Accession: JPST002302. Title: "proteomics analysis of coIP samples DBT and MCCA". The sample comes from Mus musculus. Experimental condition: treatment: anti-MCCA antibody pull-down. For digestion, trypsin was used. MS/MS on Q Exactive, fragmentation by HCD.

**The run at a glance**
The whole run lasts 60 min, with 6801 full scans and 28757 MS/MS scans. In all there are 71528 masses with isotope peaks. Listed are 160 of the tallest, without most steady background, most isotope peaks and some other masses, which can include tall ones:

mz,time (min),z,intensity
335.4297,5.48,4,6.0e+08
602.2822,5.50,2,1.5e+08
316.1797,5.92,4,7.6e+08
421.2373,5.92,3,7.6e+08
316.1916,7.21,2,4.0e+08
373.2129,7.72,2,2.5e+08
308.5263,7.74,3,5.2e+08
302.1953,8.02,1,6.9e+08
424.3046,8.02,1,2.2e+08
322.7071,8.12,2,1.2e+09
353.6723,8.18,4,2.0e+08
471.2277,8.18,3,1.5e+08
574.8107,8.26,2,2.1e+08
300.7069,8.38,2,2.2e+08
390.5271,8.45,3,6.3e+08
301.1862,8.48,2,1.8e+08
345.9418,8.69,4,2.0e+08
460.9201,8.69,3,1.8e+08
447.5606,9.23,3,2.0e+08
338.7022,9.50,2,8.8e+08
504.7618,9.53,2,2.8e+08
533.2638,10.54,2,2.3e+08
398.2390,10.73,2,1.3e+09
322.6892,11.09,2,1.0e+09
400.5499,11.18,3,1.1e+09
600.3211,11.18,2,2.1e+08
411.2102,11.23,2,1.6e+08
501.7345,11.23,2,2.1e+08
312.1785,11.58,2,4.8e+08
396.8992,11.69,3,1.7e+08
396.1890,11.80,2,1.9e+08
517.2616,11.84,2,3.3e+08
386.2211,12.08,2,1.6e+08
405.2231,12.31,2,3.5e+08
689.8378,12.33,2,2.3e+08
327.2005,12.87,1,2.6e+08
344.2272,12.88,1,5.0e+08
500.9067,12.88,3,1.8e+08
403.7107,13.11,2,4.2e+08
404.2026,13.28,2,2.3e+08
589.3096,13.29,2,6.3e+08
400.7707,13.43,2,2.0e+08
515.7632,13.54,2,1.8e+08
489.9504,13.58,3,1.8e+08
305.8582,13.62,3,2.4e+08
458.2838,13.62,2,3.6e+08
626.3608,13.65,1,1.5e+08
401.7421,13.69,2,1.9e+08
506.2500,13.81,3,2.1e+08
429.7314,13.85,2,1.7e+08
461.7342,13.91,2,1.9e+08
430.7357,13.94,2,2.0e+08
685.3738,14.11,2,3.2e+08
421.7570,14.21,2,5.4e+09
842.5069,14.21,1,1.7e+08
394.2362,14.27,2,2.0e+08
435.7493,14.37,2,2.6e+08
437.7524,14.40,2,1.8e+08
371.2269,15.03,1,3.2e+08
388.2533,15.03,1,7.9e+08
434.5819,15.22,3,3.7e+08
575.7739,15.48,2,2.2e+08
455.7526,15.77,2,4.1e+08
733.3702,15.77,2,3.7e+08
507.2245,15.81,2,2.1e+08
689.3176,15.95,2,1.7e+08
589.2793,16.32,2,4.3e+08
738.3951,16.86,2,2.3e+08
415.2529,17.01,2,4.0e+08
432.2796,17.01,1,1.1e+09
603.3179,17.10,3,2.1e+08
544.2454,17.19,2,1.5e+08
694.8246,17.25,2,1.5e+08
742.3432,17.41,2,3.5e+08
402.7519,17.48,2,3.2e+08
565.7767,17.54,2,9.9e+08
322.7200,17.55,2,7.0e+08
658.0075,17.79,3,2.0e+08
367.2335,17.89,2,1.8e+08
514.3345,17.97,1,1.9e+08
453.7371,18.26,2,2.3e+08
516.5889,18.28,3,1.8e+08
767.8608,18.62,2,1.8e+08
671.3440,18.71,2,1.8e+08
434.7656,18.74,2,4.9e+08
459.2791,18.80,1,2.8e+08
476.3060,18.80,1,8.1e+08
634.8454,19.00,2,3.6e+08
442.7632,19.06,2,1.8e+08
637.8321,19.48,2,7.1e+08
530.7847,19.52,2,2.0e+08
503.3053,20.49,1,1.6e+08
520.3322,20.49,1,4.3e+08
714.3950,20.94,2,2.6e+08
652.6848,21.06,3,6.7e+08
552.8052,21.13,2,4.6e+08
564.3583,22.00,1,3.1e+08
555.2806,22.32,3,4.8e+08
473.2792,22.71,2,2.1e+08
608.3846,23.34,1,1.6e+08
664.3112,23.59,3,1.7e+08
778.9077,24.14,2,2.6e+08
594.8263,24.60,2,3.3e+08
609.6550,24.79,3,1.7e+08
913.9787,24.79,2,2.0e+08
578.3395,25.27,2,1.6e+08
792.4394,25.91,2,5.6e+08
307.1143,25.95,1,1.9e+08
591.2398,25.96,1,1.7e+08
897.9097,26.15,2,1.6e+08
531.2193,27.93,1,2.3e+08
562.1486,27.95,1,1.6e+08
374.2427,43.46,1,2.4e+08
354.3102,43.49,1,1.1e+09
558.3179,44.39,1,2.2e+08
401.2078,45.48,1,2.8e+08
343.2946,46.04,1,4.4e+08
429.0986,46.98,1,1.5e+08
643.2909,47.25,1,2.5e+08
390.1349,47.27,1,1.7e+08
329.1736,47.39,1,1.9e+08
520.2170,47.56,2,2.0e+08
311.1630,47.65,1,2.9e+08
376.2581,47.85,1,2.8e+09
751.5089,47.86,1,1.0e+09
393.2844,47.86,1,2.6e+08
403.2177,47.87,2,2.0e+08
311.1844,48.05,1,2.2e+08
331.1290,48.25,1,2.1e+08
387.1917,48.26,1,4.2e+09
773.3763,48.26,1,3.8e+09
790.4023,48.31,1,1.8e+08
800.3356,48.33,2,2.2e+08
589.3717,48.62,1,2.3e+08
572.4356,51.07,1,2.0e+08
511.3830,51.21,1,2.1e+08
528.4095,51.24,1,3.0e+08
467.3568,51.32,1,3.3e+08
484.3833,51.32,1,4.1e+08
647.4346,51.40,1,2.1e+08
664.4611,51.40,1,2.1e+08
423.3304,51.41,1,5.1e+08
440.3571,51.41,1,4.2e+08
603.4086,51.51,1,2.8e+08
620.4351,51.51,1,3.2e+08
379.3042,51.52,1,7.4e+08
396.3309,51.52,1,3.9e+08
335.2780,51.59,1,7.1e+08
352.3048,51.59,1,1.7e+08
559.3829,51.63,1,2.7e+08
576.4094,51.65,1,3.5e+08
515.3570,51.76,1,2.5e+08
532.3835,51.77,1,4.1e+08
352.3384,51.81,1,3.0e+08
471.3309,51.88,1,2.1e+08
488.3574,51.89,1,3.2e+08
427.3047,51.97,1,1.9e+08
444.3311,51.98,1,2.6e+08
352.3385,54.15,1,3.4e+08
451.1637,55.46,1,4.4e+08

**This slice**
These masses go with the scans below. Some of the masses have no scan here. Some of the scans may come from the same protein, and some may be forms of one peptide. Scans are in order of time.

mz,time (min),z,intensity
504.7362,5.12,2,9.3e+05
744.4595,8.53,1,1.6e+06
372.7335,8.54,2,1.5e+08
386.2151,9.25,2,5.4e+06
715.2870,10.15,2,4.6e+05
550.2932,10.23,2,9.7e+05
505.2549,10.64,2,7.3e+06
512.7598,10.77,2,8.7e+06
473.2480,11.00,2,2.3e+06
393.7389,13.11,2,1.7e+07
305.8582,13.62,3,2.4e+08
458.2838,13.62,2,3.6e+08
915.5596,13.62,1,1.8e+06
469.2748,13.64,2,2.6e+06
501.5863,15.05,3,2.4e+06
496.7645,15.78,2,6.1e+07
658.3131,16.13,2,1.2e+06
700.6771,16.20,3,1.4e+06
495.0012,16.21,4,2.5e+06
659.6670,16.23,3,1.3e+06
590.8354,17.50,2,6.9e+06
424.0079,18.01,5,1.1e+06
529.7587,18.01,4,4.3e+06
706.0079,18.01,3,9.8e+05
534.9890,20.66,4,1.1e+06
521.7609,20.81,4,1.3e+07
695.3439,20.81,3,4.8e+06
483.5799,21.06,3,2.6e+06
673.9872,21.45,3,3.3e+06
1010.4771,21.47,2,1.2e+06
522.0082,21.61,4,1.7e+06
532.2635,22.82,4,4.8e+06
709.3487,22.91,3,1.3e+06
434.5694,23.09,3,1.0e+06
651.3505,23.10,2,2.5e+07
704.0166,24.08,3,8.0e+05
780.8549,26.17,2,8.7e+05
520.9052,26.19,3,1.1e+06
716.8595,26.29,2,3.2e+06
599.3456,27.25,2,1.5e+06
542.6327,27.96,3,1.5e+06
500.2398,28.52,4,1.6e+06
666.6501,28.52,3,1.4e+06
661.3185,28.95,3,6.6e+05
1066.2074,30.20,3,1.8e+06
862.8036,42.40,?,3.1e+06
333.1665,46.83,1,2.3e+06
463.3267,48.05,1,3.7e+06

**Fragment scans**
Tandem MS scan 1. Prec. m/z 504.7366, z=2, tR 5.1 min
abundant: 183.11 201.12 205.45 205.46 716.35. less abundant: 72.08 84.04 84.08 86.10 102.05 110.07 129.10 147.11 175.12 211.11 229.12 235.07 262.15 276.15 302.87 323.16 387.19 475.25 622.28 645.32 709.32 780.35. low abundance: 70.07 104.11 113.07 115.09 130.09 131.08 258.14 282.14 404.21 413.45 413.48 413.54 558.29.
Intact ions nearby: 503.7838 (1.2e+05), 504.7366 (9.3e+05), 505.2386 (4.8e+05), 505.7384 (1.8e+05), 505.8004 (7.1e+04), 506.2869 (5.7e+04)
Proposed peptide: EVASM(ox)AQEK
Confidence in the match: 99%
Assigned peaks: 147.11 y1; 276.15 y2; 404.21 y3; 475.25 y4; 622.28 y5; 709.32 y6; 780.35 y7; 229.12 b2; 387.19 b4; 129.10 y1-H2O; 130.09 y1-NH3; 258.14 y2-H2O; 558.29 y5-CH4SO; 645.32 y6-CH4SO; 716.35 y7-CH4SO; 211.11 b2-H2O; 282.14 b3-H2O; 102.05 a1; 201.12 a2; 235.07 SM(ox) internal; 72.08 immonium V; 84.04 immonium E-H2O; 84.08 immonium K-NH3

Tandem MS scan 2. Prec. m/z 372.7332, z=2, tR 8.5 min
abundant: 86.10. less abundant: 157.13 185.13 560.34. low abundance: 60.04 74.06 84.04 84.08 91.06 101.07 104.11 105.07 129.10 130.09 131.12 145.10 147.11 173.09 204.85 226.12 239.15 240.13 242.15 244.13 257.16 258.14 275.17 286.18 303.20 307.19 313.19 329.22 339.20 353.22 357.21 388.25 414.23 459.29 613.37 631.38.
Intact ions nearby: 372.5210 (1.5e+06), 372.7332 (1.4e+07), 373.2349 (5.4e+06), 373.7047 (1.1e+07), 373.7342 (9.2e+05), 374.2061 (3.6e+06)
Proposed peptide: LATALQK
Confidence in the match: 99%
Assigned peaks: 147.11 y1; 275.17 y2; 388.25 y3; 459.29 y4; 560.34 y5; 631.38 y6; 185.13 b2; 286.18 b3; 357.21 b4; 129.10 y1-H2O; 130.09 y1-NH3; 257.16 y2-H2O; 258.14 y2-NH3; 613.37 y6-H2O; 307.19 y6-H2O^2+; 339.20 b4-H2O; 157.13 a2; 329.22 a4; 145.10 AT-CO internal; 173.09 AT internal; 226.12 ATA-H2O internal; 242.15 LQ internal; 244.13 ATA internal; 313.19 ALQ internal; 414.23 TALQ internal; 74.06 immonium T; 84.04 immonium Q-NH3; 84.08 immonium K-NH3; 86.10 immonium L/I; 101.07 immonium Q

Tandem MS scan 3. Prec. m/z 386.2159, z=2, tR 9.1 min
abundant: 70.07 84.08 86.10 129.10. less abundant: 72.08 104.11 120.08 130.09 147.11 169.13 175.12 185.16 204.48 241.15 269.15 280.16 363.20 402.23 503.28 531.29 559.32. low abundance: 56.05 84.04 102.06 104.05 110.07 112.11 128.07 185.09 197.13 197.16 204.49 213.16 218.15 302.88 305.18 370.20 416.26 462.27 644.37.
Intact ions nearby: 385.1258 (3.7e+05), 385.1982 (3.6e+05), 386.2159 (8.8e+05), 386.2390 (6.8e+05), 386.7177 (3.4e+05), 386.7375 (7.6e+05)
Proposed peptide: (+26)-LETPSAK
Confidence in the match: 85%
Assigned peaks: 147.11 y1; 218.15 y2; 305.18 y3; 402.23 y4; 503.28 y5; 269.15 b2; 370.20 b3; 129.10 y1-H2O; 130.09 y1-NH3; 112.11 a1; 241.15 a2; 70.07 immonium P; 84.04 immonium E-H2O; 84.08 immonium K-NH3; 86.10 immonium L/I; 102.06 immonium E

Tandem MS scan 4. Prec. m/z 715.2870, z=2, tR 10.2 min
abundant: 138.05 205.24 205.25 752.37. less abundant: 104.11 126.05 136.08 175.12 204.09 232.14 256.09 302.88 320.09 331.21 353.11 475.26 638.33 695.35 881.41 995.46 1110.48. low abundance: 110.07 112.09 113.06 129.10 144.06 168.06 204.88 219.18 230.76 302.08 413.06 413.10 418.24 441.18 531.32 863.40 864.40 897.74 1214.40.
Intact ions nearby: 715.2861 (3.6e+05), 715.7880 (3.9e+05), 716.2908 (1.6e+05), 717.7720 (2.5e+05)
Proposed peptide: DGM(ox)DNQ(deam)GGYGSVGR
Confidence in the match: 95%
Assigned peaks: 175.12 y1; 232.14 y2; 331.21 y3; 418.24 y4; 475.26 y5; 638.33 y6; 695.35 y7; 752.37 y8; 881.41 y9; 1110.48 y11; 320.09 b3; 863.40 y9-H2O; 256.09 b3-CH4SO; 302.08 b3-H2O; 112.09 immonium R-NH3; 136.08 immonium Y; 864.40 y9-H2O isotope

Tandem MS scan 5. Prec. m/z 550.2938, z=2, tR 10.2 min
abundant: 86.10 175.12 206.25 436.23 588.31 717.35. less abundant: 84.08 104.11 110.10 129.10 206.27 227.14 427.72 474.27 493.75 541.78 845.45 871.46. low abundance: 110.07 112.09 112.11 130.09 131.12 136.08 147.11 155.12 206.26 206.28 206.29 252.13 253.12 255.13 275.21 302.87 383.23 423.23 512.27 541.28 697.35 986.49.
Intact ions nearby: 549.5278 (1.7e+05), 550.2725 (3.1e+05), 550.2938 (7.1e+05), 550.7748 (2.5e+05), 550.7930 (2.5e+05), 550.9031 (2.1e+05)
Proposed peptide: unassigned

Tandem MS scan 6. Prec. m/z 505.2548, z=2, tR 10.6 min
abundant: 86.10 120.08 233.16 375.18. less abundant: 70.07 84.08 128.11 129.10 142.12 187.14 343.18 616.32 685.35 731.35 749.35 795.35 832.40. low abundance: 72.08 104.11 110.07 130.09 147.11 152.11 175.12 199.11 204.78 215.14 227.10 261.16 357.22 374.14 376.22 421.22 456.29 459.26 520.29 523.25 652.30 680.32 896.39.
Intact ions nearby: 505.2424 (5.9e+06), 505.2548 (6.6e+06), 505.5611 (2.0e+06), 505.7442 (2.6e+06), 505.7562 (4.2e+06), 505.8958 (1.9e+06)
Proposed peptide: FIPQ(deam)M(ox)TAGK
Confidence in the match: 99%
Assigned peaks: 147.11 y1; 376.22 y4; 523.25 y5; 652.30 y6; 749.35 y7; 375.18 y7^2+; 261.16 b2; 129.10 y1-H2O; 130.09 y1-NH3; 459.26 y5-CH4SO; 685.35 y7-CH4SO; 343.18 y7-CH4SO^2+; 233.16 a2; 199.11 PQ(deam)-CO internal; 227.10 PQ(deam) internal; 374.14 PQ(deam)M(ox) internal; 70.07 immonium P; 84.08 immonium K-NH3; 86.10 immonium L/I; 120.08 immonium F

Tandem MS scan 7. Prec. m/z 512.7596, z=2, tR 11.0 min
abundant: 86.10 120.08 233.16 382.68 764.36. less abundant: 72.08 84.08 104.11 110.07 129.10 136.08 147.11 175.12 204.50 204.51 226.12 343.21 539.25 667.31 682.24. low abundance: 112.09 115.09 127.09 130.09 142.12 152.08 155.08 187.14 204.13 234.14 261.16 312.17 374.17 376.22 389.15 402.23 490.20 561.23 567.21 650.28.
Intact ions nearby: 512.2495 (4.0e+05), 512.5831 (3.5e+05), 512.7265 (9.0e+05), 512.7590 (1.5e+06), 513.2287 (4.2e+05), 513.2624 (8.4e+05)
Compared with scan 6, this peptide measures about 15.01 Da heavier. Shared peaks include that scan's b2, y1 and y4. Shifted by that mass, divided by the ion's charge: that scan's y6 to 667.31, y7 to 764.36, y7^2+ to 382.68.
Proposed peptide: FIPQM(diox)TAGK
Confidence in the match: 90%
Assigned peaks: 147.11 y1; 204.13 y2; 376.22 y4; 539.25 y5; 667.31 y6; 764.36 y7; 382.68 y7^2+; 261.16 b2; 129.10 y1-H2O; 130.09 y1-NH3; 650.28 y6-NH3; 374.17 y7-NH3^2+; 233.16 a2; 226.12 PQ internal; 389.15 PQM(diox) internal; 490.20 PQM(diox)T internal; 561.23 PQM(diox)TA internal; 84.08 immonium K-NH3; 86.10 immonium L/I; 120.08 immonium F

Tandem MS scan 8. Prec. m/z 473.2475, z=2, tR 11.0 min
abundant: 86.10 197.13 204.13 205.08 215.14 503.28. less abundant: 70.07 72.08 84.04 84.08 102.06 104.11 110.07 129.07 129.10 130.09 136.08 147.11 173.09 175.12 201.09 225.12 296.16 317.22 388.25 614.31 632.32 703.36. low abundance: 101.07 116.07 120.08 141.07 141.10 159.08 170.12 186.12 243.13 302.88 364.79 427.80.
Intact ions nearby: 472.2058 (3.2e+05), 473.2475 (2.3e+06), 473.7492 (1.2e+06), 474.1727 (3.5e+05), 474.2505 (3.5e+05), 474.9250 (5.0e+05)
Proposed peptide: EIAEN(deam)ALGK
Confidence in the match: 99%
Assigned peaks: 147.11 y1; 204.13 y2; 317.22 y3; 388.25 y4; 503.28 y5; 632.32 y6; 703.36 y7; 243.13 b2; 129.10 y1-H2O; 130.09 y1-NH3; 186.12 y2-H2O; 614.31 y6-H2O; 225.12 b2-H2O; 296.16 b3-H2O; 102.06 a1; 215.14 a2; 173.09 AE-CO internal; 201.09 AE internal; 84.04 immonium E-H2O; 84.08 immonium K-NH3; 86.10 immonium L/I

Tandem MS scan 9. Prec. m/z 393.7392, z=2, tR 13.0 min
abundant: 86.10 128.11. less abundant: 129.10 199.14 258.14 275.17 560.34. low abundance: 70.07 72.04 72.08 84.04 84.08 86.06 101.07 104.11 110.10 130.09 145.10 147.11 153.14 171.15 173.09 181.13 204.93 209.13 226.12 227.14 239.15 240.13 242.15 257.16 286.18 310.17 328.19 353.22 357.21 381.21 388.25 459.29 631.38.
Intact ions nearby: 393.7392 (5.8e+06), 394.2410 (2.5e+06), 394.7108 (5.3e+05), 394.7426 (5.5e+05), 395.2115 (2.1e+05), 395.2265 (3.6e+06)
Relative to scan 2, the neutral mass is about 42.01 Da heavier. Recurring here: scan 2's y1, y2, y3, y4, y5 and y6. Shifted by that mass: scan 2's b2 to 227.14, b3 to 328.19.
Proposed peptide: (ac)-LATALQK
Confidence in the match: 90%
Assigned peaks: 147.11 y1; 275.17 y2; 388.25 y3; 459.29 y4; 560.34 y5; 631.38 y6; 227.14 b2; 328.19 b3; 129.10 y1-H2O; 130.09 y1-NH3; 257.16 y2-H2O; 258.14 y2-NH3; 209.13 b2-H2O; 310.17 b3-H2O; 381.21 b4-H2O; 128.11 a1; 199.14 a2; 145.10 AT-CO internal; 173.09 AT internal; 242.15 LQ internal; 286.18 TAL internal; 357.21 ATAL internal; 84.04 immonium Q-NH3; 84.08 immonium K-NH3; 86.10 immonium L/I; 101.07 immonium Q

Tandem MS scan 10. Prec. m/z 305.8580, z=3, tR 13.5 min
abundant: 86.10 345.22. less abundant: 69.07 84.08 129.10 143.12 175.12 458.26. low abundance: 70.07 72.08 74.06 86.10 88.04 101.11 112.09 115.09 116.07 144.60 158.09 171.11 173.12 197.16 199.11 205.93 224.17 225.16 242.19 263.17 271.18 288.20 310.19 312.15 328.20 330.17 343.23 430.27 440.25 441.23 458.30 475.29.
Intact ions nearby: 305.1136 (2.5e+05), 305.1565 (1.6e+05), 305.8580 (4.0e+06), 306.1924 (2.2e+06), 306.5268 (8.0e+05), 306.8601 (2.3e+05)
Proposed peptide: KLTDIGIR
Confidence in the match: 99%
Assigned peaks: 175.12 y1; 288.20 y2; 144.60 y2^2+; 345.22 y3; 173.12 y3^2+; 458.30 y4; 242.19 b2; 343.23 b3; 458.26 b4; 158.09 y1-NH3; 271.18 y2-NH3; 328.20 y3-NH3; 224.17 b2-H2O; 225.16 b2-NH3; 440.25 b4-H2O; 441.23 b4-NH3; 101.11 a1; 430.27 a4; 143.12 IG-CO internal; 171.11 IG internal; 312.15 LTD-H2O internal; 330.17 LTD internal; 74.06 immonium T; 84.08 immonium K-NH3; 86.10 immonium L/I; 88.04 immonium D; 112.09 immonium R-NH3

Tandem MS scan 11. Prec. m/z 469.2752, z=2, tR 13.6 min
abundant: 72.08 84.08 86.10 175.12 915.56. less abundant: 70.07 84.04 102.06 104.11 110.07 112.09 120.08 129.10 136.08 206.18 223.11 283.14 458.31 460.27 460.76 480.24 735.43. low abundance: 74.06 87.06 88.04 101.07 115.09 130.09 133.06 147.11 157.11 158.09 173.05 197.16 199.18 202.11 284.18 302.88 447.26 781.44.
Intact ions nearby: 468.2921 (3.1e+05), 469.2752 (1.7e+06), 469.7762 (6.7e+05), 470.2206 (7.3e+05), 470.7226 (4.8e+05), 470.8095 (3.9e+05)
Proposed peptide: KLTDIGIR and a sodium ion in place of a proton (+21.982 Da), position not fixed by the fragments
Confidence in the match: 30%
Assigned peaks: 175.12 y1; 458.31 y4; 480.24 b4; 157.11 y1-H2O; 158.09 y1-NH3; 460.27 p-H2O^2+; 460.76 p-NH3^2+; 74.06 immonium T; 84.08 immonium K-NH3; 86.10 immonium L/I; 112.09 immonium R-NH3

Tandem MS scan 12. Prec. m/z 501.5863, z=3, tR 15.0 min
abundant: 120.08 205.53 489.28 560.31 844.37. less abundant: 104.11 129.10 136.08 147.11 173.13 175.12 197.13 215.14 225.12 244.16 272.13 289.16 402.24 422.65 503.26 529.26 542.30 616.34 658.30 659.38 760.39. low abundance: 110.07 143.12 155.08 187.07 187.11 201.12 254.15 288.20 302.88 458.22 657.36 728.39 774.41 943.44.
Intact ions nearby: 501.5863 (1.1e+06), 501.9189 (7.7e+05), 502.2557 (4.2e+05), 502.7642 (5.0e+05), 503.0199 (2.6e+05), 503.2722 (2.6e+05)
Proposed peptide: (ac)-KATDAEADVASLNR
Confidence in the match: 65%
Assigned peaks: 175.12 y1; 289.16 y2; 402.24 y3; 489.28 y4; 560.31 y5; 659.38 y6; 774.41 y7; 458.22 b4; 529.26 b5; 658.30 b6; 844.37 b8; 943.44 b9; 272.13 y2-NH3; 542.30 y5-H2O; 225.12 b2-NH3; 143.12 a1; 173.13 SL-CO internal; 187.07 DA internal; 201.12 SL internal

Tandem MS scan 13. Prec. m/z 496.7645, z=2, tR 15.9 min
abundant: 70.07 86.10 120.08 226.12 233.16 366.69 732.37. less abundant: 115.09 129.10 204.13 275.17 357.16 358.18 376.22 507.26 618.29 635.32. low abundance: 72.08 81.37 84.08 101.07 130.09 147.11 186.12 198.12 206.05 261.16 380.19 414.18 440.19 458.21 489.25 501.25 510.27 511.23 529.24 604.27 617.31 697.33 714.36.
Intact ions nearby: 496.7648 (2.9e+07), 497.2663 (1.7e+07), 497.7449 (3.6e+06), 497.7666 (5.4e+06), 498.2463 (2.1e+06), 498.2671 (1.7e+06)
Relative to scan 7, the neutral mass is about 31.99 Da lighter. Recurring here: scan 7's b2, y1, y2 and y4. Shifted by that mass, divided by the ion's charge: that scan's y5 to 507.26, y6 to 635.32, y7 to 732.37, y7^2+ to 366.69.
Proposed peptide: FIPQMTAGK
Confidence in the match: 99%
Assigned peaks: 147.11 y1; 204.13 y2; 275.17 y3; 376.22 y4; 507.26 y5; 635.32 y6; 732.37 y7; 366.69 y7^2+; 261.16 b2; 617.31 b5; 129.10 y1-H2O; 130.09 y1-NH3; 186.12 y2-H2O; 489.25 y5-H2O; 618.29 y6-NH3; 714.36 y7-H2O; 358.18 y7-NH3^2+; 233.16 a2; 198.12 PQ-CO internal; 226.12 PQ internal; 357.16 PQM internal; 458.21 PQMT internal; 529.24 PQMTA internal; 70.07 immonium P; 84.08 immonium K-NH3; 86.10 immonium L/I; 101.07 immonium Q; 120.08 immonium F

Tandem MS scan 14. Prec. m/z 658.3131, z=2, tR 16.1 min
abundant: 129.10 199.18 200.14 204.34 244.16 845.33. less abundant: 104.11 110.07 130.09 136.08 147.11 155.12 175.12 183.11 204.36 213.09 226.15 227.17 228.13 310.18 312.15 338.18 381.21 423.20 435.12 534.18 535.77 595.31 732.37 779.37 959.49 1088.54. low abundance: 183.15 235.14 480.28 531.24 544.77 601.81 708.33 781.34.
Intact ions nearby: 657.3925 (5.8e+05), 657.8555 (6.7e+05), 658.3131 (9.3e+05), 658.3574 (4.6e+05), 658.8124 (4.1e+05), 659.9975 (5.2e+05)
Proposed peptide: NLPDVVM(ox)N(deam)GDPK
Confidence in the match: 55%
Assigned peaks: 147.11 y1; 244.16 y2; 531.24 y5; 228.13 b2; 129.10 y1-H2O; 130.09 y1-NH3; 226.15 y2-H2O; 200.14 a2; 312.15 PDV internal; 435.12 M(ox)N(deam)GD internal

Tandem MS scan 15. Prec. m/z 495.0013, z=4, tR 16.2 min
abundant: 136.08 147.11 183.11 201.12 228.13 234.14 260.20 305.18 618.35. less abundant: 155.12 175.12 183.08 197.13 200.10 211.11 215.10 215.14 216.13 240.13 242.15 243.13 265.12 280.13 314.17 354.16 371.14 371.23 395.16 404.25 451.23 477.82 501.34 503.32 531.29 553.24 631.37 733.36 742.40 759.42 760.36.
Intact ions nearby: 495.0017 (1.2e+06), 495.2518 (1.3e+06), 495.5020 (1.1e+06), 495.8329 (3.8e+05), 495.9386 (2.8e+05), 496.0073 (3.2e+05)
Proposed peptide: AQKDEEKM(ox)EIQEIQ(deam)LK
Confidence in the match: 65%
Alternatives: AQKDEEKM(ox)EIQ(deam)EIQLK, 10%
Assigned peaks (first sequence): 147.11 y1; 260.20 y2; 631.37 y5; 759.42 y6; 200.10 b2; 553.24 b9^2+; 371.23 y3-H2O; 742.40 y6-NH3; 183.08 b2-NH3

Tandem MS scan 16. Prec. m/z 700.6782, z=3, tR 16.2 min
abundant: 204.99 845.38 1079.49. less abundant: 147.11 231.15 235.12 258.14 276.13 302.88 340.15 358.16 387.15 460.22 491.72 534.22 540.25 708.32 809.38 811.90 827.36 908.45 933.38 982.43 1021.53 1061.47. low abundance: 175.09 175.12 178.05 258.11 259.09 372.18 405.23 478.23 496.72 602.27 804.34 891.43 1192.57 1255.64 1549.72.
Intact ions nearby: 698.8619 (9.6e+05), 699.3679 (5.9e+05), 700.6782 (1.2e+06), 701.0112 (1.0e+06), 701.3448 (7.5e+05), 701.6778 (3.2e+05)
Proposed peptide: KFFQEEVIPHHTEW(ox)EK
Confidence in the match: 75%
Assigned peaks: 147.11 y1; 478.23 y3; 708.32 y5; 845.38 y6; 982.43 y7; 491.72 y7^2+; 1079.49 y8; 540.25 y8^2+; 1192.57 y9; 1549.72 y12; 809.38 b6; 908.45 b7; 1021.53 b8; 1255.64 b10; 811.90 b13^2+; 258.14 y2-H2O; 460.22 y3-H2O; 827.36 y6-H2O; 1061.47 y8-H2O; 405.23 b3-H2O; 891.43 b7-NH3; 235.12 PH internal; 258.11 QE internal; 259.09 EE internal; 276.13 FQ internal; 340.15 EEV-H2O internal; 358.16 EEV internal; 372.18 PHH internal; 387.15 QEE internal; 534.22 FQEE internal; 602.27 PHHTE internal; 804.34 PHHTEW(ox) internal

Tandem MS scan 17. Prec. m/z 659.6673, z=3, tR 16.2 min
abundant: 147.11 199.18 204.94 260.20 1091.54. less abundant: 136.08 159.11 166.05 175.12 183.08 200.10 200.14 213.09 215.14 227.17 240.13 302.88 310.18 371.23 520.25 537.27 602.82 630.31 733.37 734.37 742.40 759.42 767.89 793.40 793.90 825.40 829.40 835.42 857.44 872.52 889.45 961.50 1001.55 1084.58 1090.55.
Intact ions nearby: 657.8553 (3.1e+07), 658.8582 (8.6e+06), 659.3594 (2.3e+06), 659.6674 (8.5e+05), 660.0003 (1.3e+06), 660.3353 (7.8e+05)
Proposed peptide: AQKDEEKM(ox)EIQEIQ(deam)LK
Confidence in the match: 80%
Alternatives: AQKDEEKM(ox)EIQ(deam)EIQLK, 15%
Assigned peaks (first sequence): 147.11 y1; 260.20 y2; 759.42 y6; 1001.55 y8; 767.89 y12^2+; 825.40 y13^2+; 889.45 y14^2+; 200.10 b2; 829.40 b7; 371.23 y3-H2O; 742.40 y6-NH3; 1084.58 y9-CH4SO; 793.40 y13-CH4SO^2+; 857.44 y14-CH4SO^2+; 183.08 b2-NH3; 793.90 y13-CH4SO^2+ isotope

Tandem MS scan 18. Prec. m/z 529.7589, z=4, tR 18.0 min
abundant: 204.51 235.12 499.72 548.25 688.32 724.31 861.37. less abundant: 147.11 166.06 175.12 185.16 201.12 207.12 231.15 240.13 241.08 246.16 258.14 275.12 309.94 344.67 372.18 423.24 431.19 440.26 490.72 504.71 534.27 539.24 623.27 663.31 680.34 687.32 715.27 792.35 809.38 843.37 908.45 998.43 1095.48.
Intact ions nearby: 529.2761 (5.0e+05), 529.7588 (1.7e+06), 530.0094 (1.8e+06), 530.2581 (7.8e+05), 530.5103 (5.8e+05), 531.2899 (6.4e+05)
Proposed peptide: KFFQEEVIPHHTEW(diox)EK
Confidence in the match: 85%
Assigned peaks: 147.11 y1; 623.27 y4; 724.31 y5; 861.37 y6; 431.19 y6^2+; 998.43 y7; 499.72 y7^2+; 1095.48 y8; 548.25 y8^2+; 663.31 y15^3+; 423.24 b3; 680.34 b5; 809.38 b6; 908.45 b7; 258.14 y2-H2O; 843.37 y6-H2O; 490.72 y7-H2O^2+; 539.24 y8-H2O^2+; 534.27 b4-NH3; 792.35 b6-NH3; 207.12 PH-CO internal; 235.12 PH internal; 275.12 HH internal; 372.18 PHH internal

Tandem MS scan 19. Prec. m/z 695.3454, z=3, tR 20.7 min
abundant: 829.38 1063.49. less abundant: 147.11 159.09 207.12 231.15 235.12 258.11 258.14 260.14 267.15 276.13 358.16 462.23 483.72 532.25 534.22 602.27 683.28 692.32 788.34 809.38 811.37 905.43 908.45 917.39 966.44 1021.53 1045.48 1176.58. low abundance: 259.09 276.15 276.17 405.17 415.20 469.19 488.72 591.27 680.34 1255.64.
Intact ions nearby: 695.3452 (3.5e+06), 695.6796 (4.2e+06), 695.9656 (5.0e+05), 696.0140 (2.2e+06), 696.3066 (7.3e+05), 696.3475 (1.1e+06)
Compared with scan 18, the neutral mass is about 31.99 Da lighter. Recurring here: that scan's b5, b6, b7 and y1. Moved by the same mass, divided by the ion's charge: scan 18's y4 to 591.27, y5 to 692.32, y6 to 829.38, y6^2+ to 415.20, y7 to 966.44.
Proposed peptide: KFFQEEVIPHHTEWEK
Confidence in the match: 99%
Assigned peaks: 147.11 y1; 276.15 y2; 462.23 y3; 591.27 y4; 692.32 y5; 829.38 y6; 415.20 y6^2+; 966.44 y7; 483.72 y7^2+; 1063.49 y8; 532.25 y8^2+; 1176.58 y9; 276.17 b2; 680.34 b5; 809.38 b6; 908.45 b7; 1021.53 b8; 1255.64 b10; 258.14 y2-H2O; 811.37 y6-H2O; 1045.48 y8-H2O; 267.15 b4-H2O^2+; 207.12 PH-CO internal; 235.12 PH internal; 258.11 QE internal; 259.09 EE internal; 276.13 FQ internal; 358.16 EEV internal; 405.17 FQE internal; 534.22 FQEE internal; 602.27 PHHTE internal; 788.34 PHHTEW internal; 159.09 immonium W

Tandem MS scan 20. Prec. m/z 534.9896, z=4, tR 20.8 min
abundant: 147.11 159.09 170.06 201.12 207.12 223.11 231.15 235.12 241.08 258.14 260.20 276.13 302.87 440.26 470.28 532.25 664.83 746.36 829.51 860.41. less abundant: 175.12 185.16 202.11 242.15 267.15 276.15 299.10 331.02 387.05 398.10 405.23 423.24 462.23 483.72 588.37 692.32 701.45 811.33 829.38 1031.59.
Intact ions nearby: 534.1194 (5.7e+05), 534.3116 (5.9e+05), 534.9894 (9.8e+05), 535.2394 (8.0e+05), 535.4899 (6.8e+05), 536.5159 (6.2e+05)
Against scan 19, this peptide measures about 52.91 Da heavier. Shared peaks include that scan's y1, y2, y3, y5, y6, y7^2+ and y8^2+.
Proposed peptide: KFFQEEVIPHHTEWEK with an iron(III) ion in place of three protons (+52.911 Da); the site is not settled
Confidence in the match: 90%
Assigned peaks: 147.11 y1; 276.15 y2; 462.23 y3; 692.32 y5; 829.38 y6; 483.72 y7^2+; 532.25 y8^2+; 423.24 b3; 258.14 y2-H2O; 223.11 y3-NH3^2+; 405.23 b3-H2O; 267.15 b4-H2O^2+; 159.09 immonium W

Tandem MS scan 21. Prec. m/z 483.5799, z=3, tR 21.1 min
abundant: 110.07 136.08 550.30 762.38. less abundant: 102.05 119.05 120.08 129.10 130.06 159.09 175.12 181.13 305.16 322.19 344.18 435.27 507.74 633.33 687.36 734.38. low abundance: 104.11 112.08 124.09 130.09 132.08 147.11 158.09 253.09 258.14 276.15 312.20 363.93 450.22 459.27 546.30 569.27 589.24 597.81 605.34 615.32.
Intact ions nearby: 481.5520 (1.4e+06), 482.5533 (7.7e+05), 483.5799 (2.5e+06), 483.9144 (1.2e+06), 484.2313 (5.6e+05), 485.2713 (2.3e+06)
Proposed peptide: (ac)-RIFSSEHDIFR
Confidence in the match: 85%
Assigned peaks: 175.12 y1; 322.19 y2; 435.27 y3; 550.30 y4; 687.36 y5; 344.18 y5^2+; 569.27 y9^2+; 312.20 b2; 459.27 b3; 546.30 b4; 633.33 b5; 762.38 b6; 450.22 b7^2+; 507.74 b8^2+; 158.09 y1-NH3; 305.16 y2-NH3; 615.32 b5-H2O; 605.34 a5; 734.38 a6; 253.09 HD internal; 102.05 immonium E; 110.07 immonium H; 120.08 immonium F

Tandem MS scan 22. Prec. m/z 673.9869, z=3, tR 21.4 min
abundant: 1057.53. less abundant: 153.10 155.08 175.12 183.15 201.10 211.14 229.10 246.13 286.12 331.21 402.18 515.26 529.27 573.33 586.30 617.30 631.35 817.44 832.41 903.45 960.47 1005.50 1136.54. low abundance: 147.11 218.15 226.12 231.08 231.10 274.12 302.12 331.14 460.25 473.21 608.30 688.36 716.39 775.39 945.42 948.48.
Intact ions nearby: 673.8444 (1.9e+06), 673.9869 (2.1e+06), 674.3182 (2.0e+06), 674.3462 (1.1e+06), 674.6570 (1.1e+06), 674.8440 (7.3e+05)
Proposed peptide: C(cam)IGAIAM(ox)TEPGAGSDLQ(deam)GVR
Confidence in the match: 99%
Assigned peaks: 175.12 y1; 331.21 y3; 460.25 y4; 573.33 y5; 688.36 y6; 775.39 y7; 832.41 y8; 903.45 y9; 960.47 y10; 1057.53 y11; 529.27 y11^2+; 274.12 b2; 331.14 b3; 402.18 b4; 515.26 b5; 586.30 b6; 945.42 b9-H2O; 246.13 a2; 155.08 PG internal; 226.12 PGA internal; 231.10 TE internal

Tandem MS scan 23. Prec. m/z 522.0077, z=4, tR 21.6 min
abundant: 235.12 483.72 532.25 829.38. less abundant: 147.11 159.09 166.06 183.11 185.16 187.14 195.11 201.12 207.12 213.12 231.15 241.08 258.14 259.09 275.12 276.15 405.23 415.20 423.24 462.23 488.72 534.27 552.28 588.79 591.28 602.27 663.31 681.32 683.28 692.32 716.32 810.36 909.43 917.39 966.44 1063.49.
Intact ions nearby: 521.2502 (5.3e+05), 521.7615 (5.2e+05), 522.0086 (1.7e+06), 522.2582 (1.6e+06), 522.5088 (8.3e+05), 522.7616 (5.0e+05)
Against scan 19, this peptide measures about 0.99 Da heavier. The peaks in common include that scan's y4, y5, y6, y6^2+, y7, y7^2+, y8 and y8^2+. Shifted by that mass: scan 19's b5 to 681.32, b6 to 810.36, b7 to 909.43.
Proposed peptide: KFFQ(deam)EEVIPHHTEWEK
Confidence in the match: 98%
Assigned peaks: 147.11 y1; 276.15 y2; 462.23 y3; 591.28 y4; 692.32 y5; 829.38 y6; 415.20 y6^2+; 966.44 y7; 483.72 y7^2+; 1063.49 y8; 532.25 y8^2+; 588.79 y9^2+; 423.24 b3; 552.28 b4; 681.32 b5; 810.36 b6; 909.43 b7; 258.14 y2-H2O; 405.23 b3-H2O; 534.27 b4-H2O; 663.31 b5-H2O; 207.12 PH-CO internal; 235.12 PH internal; 241.08 Q(deam)E-H2O internal; 259.09 Q(deam)E internal; 275.12 HH internal; 602.27 PHHTE internal; 159.09 immonium W

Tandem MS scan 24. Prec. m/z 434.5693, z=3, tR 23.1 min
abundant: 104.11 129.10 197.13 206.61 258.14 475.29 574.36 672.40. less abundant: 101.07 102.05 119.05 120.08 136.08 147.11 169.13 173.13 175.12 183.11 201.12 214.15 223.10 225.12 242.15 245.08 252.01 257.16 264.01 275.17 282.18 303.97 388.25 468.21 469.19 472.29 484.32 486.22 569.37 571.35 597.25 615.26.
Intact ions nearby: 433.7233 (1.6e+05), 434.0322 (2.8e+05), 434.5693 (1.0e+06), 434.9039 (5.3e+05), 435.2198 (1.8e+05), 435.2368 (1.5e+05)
Proposed peptide: QLEDELVSLQK
Confidence in the match: 99%
Assigned peaks: 147.11 y1; 275.17 y2; 388.25 y3; 475.29 y4; 574.36 y5; 242.15 b2; 486.22 b4; 615.26 b5; 129.10 y1-H2O; 257.16 y2-H2O; 258.14 y2-NH3; 225.12 b2-NH3; 468.21 b4-H2O; 469.19 b4-NH3; 597.25 b5-H2O; 101.07 a1; 214.15 a2; 102.05 immonium E

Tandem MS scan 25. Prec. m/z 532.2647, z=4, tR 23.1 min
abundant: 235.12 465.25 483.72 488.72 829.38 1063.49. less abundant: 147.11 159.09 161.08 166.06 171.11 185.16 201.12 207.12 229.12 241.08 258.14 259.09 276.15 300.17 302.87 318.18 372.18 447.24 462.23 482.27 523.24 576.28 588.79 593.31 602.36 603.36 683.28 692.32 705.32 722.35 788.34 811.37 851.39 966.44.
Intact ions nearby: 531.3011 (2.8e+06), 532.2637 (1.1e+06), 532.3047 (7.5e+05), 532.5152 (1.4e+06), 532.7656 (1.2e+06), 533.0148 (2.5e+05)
Against scan 19, this peptide measures about 42.02 Da heavier. Recurring here: scan 19's y1, y2, y3, y5, y6, y7, y7^2+ and y8. Moved by the same mass: scan 19's b2 to 318.18, b5 to 722.35, b6 to 851.39.
Proposed peptide: (ac)-KFFQEEVIPHHTEWEK
Confidence in the match: 90%
Assigned peaks: 147.11 y1; 276.15 y2; 462.23 y3; 692.32 y5; 829.38 y6; 966.44 y7; 483.72 y7^2+; 1063.49 y8; 588.79 y9^2+; 171.11 b1; 318.18 b2; 465.25 b3; 593.31 b4; 722.35 b5; 851.39 b6; 258.14 y2-H2O; 811.37 y6-H2O; 523.24 y8-H2O^2+; 300.17 b2-H2O; 447.24 b3-H2O; 576.28 b4-NH3; 705.32 b5-NH3; 201.12 EV-CO internal; 207.12 PH-CO internal; 229.12 EV internal; 235.12 PH internal; 241.08 EE-H2O internal; 259.09 EE internal; 372.18 PHH internal; 788.34 PHHTEW internal; 159.09 immonium W

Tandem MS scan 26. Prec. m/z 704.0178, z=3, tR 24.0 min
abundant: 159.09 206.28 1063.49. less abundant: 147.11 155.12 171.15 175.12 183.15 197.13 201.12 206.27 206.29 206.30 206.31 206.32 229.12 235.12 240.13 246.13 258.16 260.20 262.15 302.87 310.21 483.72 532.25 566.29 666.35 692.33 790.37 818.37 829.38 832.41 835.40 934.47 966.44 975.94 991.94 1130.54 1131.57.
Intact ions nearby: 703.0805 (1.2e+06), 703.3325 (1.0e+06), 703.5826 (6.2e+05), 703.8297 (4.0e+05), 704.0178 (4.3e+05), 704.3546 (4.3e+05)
Compared with scan 19, this peptide measures about 26.02 Da heavier. Shared peaks include that scan's y1, y5, y6, y7, y7^2+, y8 and y8^2+. Shifted by that mass: scan 19's b6 to 835.40, b7 to 934.47.
Proposed peptide: (+26)-KFFQEEVIPHHTEWEK
Confidence in the match: 85%
Assigned peaks: 147.11 y1; 692.33 y5; 829.38 y6; 966.44 y7; 483.72 y7^2+; 1063.49 y8; 532.25 y8^2+; 155.12 b1; 835.40 b6; 934.47 b7; 818.37 b6-NH3; 201.12 EV-CO internal; 229.12 EV internal; 235.12 PH internal; 310.21 VIP internal; 159.09 immonium W

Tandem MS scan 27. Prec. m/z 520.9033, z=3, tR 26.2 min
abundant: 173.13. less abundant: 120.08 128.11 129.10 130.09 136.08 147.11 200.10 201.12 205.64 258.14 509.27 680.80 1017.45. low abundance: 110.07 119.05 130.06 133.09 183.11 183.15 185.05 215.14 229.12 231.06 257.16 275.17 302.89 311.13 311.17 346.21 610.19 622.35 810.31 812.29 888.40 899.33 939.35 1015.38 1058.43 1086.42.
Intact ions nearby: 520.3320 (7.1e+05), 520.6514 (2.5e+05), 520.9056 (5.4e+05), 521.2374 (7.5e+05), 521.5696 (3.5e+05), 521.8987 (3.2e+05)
Proposed peptide: SIDDLEDELYAQK + a sodium ion in place of a proton (+21.982 Da) (site open)
Confidence in the match: 90%
Assigned peaks: 147.11 y1; 275.17 y2; 346.21 y3; 509.27 y4; 622.35 y5; 888.40 y7; 1017.45 y8; 680.80 y11^2+; 201.12 b2; 810.31 b7; 939.35 b8; 129.10 y1-H2O; 130.09 y1-NH3; 257.16 y2-H2O; 258.14 y2-NH3; 183.11 b2-H2O; 173.13 a2; 200.10 AQ internal; 229.12 ID internal; 231.06 DD internal; 136.08 immonium Y

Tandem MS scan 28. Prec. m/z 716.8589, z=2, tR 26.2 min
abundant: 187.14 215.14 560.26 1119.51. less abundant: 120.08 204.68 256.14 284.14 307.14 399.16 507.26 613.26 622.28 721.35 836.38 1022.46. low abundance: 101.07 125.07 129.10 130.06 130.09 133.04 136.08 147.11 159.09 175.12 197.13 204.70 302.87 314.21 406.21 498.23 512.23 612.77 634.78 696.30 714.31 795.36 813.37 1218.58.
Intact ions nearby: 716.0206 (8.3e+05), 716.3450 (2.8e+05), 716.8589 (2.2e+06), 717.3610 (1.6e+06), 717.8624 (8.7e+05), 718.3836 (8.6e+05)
Proposed peptide: TIVPWDVDTVC(cam)K
Confidence in the match: 99%
Assigned peaks: 147.11 y1; 307.14 y2; 406.21 y3; 507.26 y4; 622.28 y5; 721.35 y6; 836.38 y7; 1022.46 y8; 1119.51 y9; 560.26 y9^2+; 1218.58 y10; 215.14 b2; 314.21 b3; 129.10 y1-H2O; 130.09 y1-NH3; 197.13 b2-H2O; 187.14 a2; 256.14 PW-CO internal; 284.14 PW internal; 399.16 PWD internal; 498.23 VPWD internal; 613.26 PWDVD internal; 714.31 PWDVDT internal; 133.04 immonium C(cam); 159.09 immonium W

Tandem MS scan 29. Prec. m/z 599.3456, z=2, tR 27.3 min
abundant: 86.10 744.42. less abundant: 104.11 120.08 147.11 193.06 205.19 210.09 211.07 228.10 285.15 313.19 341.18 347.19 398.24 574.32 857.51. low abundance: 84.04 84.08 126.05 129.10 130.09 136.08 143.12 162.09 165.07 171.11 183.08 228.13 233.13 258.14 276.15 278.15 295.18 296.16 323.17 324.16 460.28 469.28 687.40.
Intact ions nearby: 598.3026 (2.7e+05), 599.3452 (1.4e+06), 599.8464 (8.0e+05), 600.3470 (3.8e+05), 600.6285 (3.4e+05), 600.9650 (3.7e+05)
Proposed peptide: (ac)-QGLLGINIAEK
Confidence in the match: 50%
Assigned peaks: 147.11 y1; 276.15 y2; 347.19 y3; 460.28 y4; 574.32 y5; 687.40 y6; 744.42 y7; 857.51 y8; 228.10 b2; 341.18 b3; 129.10 y1-H2O; 130.09 y1-NH3; 258.14 y2-H2O; 210.09 b2-H2O; 211.07 b2-NH3; 323.17 b3-H2O; 324.16 b3-NH3; 313.19 a3; 143.12 GL-CO internal; 171.11 GL internal; 228.13 IN internal; 285.15 GIN internal; 398.24 LGIN internal; 84.04 immonium E-H2O; 84.08 immonium K-NH3; 86.10 immonium L/I

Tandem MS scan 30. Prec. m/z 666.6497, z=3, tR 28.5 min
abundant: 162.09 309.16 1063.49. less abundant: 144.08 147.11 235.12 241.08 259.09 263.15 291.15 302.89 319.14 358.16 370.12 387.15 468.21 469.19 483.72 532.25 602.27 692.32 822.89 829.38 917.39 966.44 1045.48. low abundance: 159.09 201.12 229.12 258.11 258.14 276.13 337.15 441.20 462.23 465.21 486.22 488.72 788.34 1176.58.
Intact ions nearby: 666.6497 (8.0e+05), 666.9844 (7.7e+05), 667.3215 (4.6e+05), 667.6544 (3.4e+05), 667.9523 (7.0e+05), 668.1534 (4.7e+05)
Relative to scan 25, this peptide measures about 128.10 Da lighter. Shared peaks include scan 25's y1, y3, y5, y6, y7, y7^2+ and y8. Moved by the same mass: that scan's b3 to 337.15 (b2 here), b4 to 465.21 (b3 here).
Proposed peptide: (ac)-FFQEEVIPHHTEWEK
Confidence in the match: 85%
Assigned peaks: 147.11 y1; 462.23 y3; 692.32 y5; 829.38 y6; 966.44 y7; 483.72 y7^2+; 1063.49 y8; 532.25 y8^2+; 1176.58 y9; 337.15 b2; 465.21 b3; 258.14 y2-H2O; 1045.48 y8-H2O; 822.89 y13-NH3^2+; 319.14 b2-H2O; 162.09 a1; 309.16 a2; 201.12 EV-CO internal; 229.12 EV internal; 235.12 PH internal; 241.08 EE-H2O internal; 258.11 QE internal; 259.09 EE internal; 276.13 FQ internal; 358.16 EEV internal; 387.15 QEE internal; 486.22 QEEV internal; 602.27 PHHTE internal; 788.34 PHHTEW internal; 159.09 immonium W

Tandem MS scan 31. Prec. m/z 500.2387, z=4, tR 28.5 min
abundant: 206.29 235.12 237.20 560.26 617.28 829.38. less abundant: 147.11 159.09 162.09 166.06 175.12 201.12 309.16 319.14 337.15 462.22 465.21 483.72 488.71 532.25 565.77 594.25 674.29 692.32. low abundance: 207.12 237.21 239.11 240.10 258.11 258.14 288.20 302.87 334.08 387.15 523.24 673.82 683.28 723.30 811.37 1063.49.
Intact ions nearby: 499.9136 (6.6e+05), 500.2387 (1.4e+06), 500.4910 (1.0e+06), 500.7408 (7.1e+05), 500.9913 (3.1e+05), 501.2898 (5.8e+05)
Same neutral mass as scan 30, at another charge and at about the same time. Shared peaks include that scan's b2, b3, y1, y5, y6, y7^2+, y8 and y8^2+.
Proposed peptide: (ac)-FFQEEVIPHHTEWEK
Confidence in the match: 85%
Assigned peaks: 147.11 y1; 692.32 y5; 829.38 y6; 483.72 y7^2+; 1063.49 y8; 532.25 y8^2+; 337.15 b2; 465.21 b3; 594.25 b4; 723.30 b5; 258.14 y2-H2O; 811.37 y6-H2O; 523.24 y8-H2O^2+; 319.14 b2-H2O; 162.09 a1; 309.16 a2; 387.15 QEE internal; 159.09 immonium W

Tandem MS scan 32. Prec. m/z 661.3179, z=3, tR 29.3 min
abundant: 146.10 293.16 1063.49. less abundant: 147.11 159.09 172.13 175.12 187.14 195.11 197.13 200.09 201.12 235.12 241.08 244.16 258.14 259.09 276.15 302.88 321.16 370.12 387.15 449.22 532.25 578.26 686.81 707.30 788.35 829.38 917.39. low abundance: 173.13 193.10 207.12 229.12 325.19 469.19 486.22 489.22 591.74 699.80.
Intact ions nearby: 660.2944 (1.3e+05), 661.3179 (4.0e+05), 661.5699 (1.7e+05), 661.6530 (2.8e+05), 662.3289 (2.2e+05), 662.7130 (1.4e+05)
Relative to scan 26, the neutral mass is about 128.10 Da lighter. The peaks in common include scan 26's y1, y6, y8 and y8^2+. Shifted by that mass: that scan's b6 to 707.30 (b5 here).
Proposed peptide: (+26)-FFQEEVIPHHTEWEK
Confidence in the match: 85%
Assigned peaks: 147.11 y1; 276.15 y2; 829.38 y6; 1063.49 y8; 532.25 y8^2+; 321.16 b2; 449.22 b3; 578.26 b4; 707.30 b5; 258.14 y2-H2O; 146.10 a1; 293.16 a2; 201.12 EV-CO internal; 207.12 PH-CO internal; 229.12 EV internal; 235.12 PH internal; 241.08 EE-H2O internal; 259.09 EE internal; 387.15 QEE internal; 486.22 QEEV internal; 788.35 PHHTEW internal; 159.09 immonium W

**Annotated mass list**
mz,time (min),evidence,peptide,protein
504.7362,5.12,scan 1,EVASM(ox)AQEK,Bckdhb
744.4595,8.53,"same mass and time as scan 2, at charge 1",LATALQK,Tpm1 (or a close relative)
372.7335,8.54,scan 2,LATALQK,Tpm1 (or a close relative)
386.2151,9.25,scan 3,(+26)-LETPSAK,Acadl
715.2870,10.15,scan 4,DGM(ox)DNQ(deam)GGYGSVGR,Hnrnph3
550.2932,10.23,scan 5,no label,-
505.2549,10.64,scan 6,FIPQ(deam)M(ox)TAGK,Acadl
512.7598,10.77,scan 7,FIPQM(diox)TAGK,Acadl
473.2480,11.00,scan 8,EIAEN(deam)ALGK,Hnrnph3
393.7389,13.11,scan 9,(ac)-LATALQK,Tpm1 (or a close relative)
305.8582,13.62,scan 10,KLTDIGIR,a variant or close relative of Acadl
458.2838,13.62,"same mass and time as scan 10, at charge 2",KLTDIGIR,a variant or close relative of Acadl
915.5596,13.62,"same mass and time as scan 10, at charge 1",KLTDIGIR,a variant or close relative of Acadl
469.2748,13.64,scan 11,"KLTDIGIR and a sodium ion in place of a proton (+21.982 Da), position not fixed by the fragments (only a guess)","a variant or close relative of Acadl, if the peptide is right"
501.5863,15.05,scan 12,(ac)-KATDAEADVASLNR (uncertain),"Tpm1 (or a close relative), if the peptide is right"
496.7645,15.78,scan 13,FIPQMTAGK,Acadl
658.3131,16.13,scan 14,NLPDVVM(ox)N(deam)GDPK (uncertain),"Nfs1, if the peptide is right"
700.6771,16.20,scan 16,KFFQEEVIPHHTEW(ox)EK (uncertain),"Acadl, if the peptide is right"
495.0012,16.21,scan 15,AQKDEEKM(ox)EIQEIQ(deam)LK (uncertain),"Tpm1, if the peptide is right"
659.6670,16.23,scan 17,AQKDEEKM(ox)EIQEIQ(deam)LK (site uncertain),Tpm1
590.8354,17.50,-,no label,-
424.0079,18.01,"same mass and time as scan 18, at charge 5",KFFQEEVIPHHTEW(diox)EK,Acadl
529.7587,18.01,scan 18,KFFQEEVIPHHTEW(diox)EK,Acadl
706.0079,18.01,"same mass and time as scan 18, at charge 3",KFFQEEVIPHHTEW(diox)EK,Acadl
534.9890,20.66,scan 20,"KFFQEEVIPHHTEWEK plus an iron(III) ion in place of three protons (+52.911 Da), site not determined",Acadl
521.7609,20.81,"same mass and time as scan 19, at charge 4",KFFQEEVIPHHTEWEK,Acadl
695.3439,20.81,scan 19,KFFQEEVIPHHTEWEK,Acadl
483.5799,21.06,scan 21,(ac)-RIFSSEHDIFR,Acadl
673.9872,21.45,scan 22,C(cam)IGAIAM(ox)TEPGAGSDLQ(deam)GVR,Acadl
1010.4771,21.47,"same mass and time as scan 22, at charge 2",C(cam)IGAIAM(ox)TEPGAGSDLQ(deam)GVR,Acadl
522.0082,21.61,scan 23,KFFQ(deam)EEVIPHHTEWEK,Acadl
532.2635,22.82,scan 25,(ac)-KFFQEEVIPHHTEWEK,Acadl
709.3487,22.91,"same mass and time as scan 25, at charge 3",(ac)-KFFQEEVIPHHTEWEK,Acadl
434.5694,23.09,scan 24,QLEDELVSLQK,Tpm1
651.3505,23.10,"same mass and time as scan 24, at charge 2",QLEDELVSLQK,Tpm1
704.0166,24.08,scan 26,(+26)-KFFQEEVIPHHTEWEK,Acadl
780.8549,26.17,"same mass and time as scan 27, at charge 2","SIDDLEDELYAQK and a sodium ion in place of a proton (+21.982 Da), position not fixed by the fragments",Tpm1
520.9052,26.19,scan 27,"SIDDLEDELYAQK, carrying a sodium ion in place of a proton (+21.982 Da) at an undetermined site",Tpm1
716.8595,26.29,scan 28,TIVPWDVDTVC(cam)K,Bckdhb
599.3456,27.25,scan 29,(ac)-QGLLGINIAEK (uncertain),"Acadl, if the peptide is right"
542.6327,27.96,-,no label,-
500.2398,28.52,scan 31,(ac)-FFQEEVIPHHTEWEK,Acadl
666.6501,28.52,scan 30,(ac)-FFQEEVIPHHTEWEK,Acadl
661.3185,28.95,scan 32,(+26)-FFQEEVIPHHTEWEK,Acadl
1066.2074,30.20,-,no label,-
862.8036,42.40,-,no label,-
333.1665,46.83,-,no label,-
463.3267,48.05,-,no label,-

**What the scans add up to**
- Scans 1 and 28: 2 peptides of 2-oxoisovalerate dehydrogenase subunit beta, mitochondrial (Bckdhb, Q6P3A8). These scans cover residues 284-292 and 304-315 of its 390 residues.
- Scans 2, 9, 17, 24 and 27: 4 peptides of Tropomyosin alpha-1 chain (Tpm1, P58771). These scans cover residues 38-48, 106-112, 134-149 and 252-264 of its 284 residues. 1 of the peptides could also come from a close relative. Scans 12 and 15 may belong here too.
- Scans 3, 6, 7, 10, 13, 18, 19, 20, 21, 22, 23, 25, 26, 30, 31 and 32: 7 peptides of Long-chain specific acyl-CoA dehydrogenase, mitochondrial (Acadl, P51174) or of its close relatives. Scans 11, 16 and 29 may belong here too.
- Scans 4 and 8: 2 peptides of Heterogeneous nuclear ribonucleoprotein H3 (Hnrnph3, D3Z3N4). These scans cover residues 68-76 and 288-301 of its 346 residues.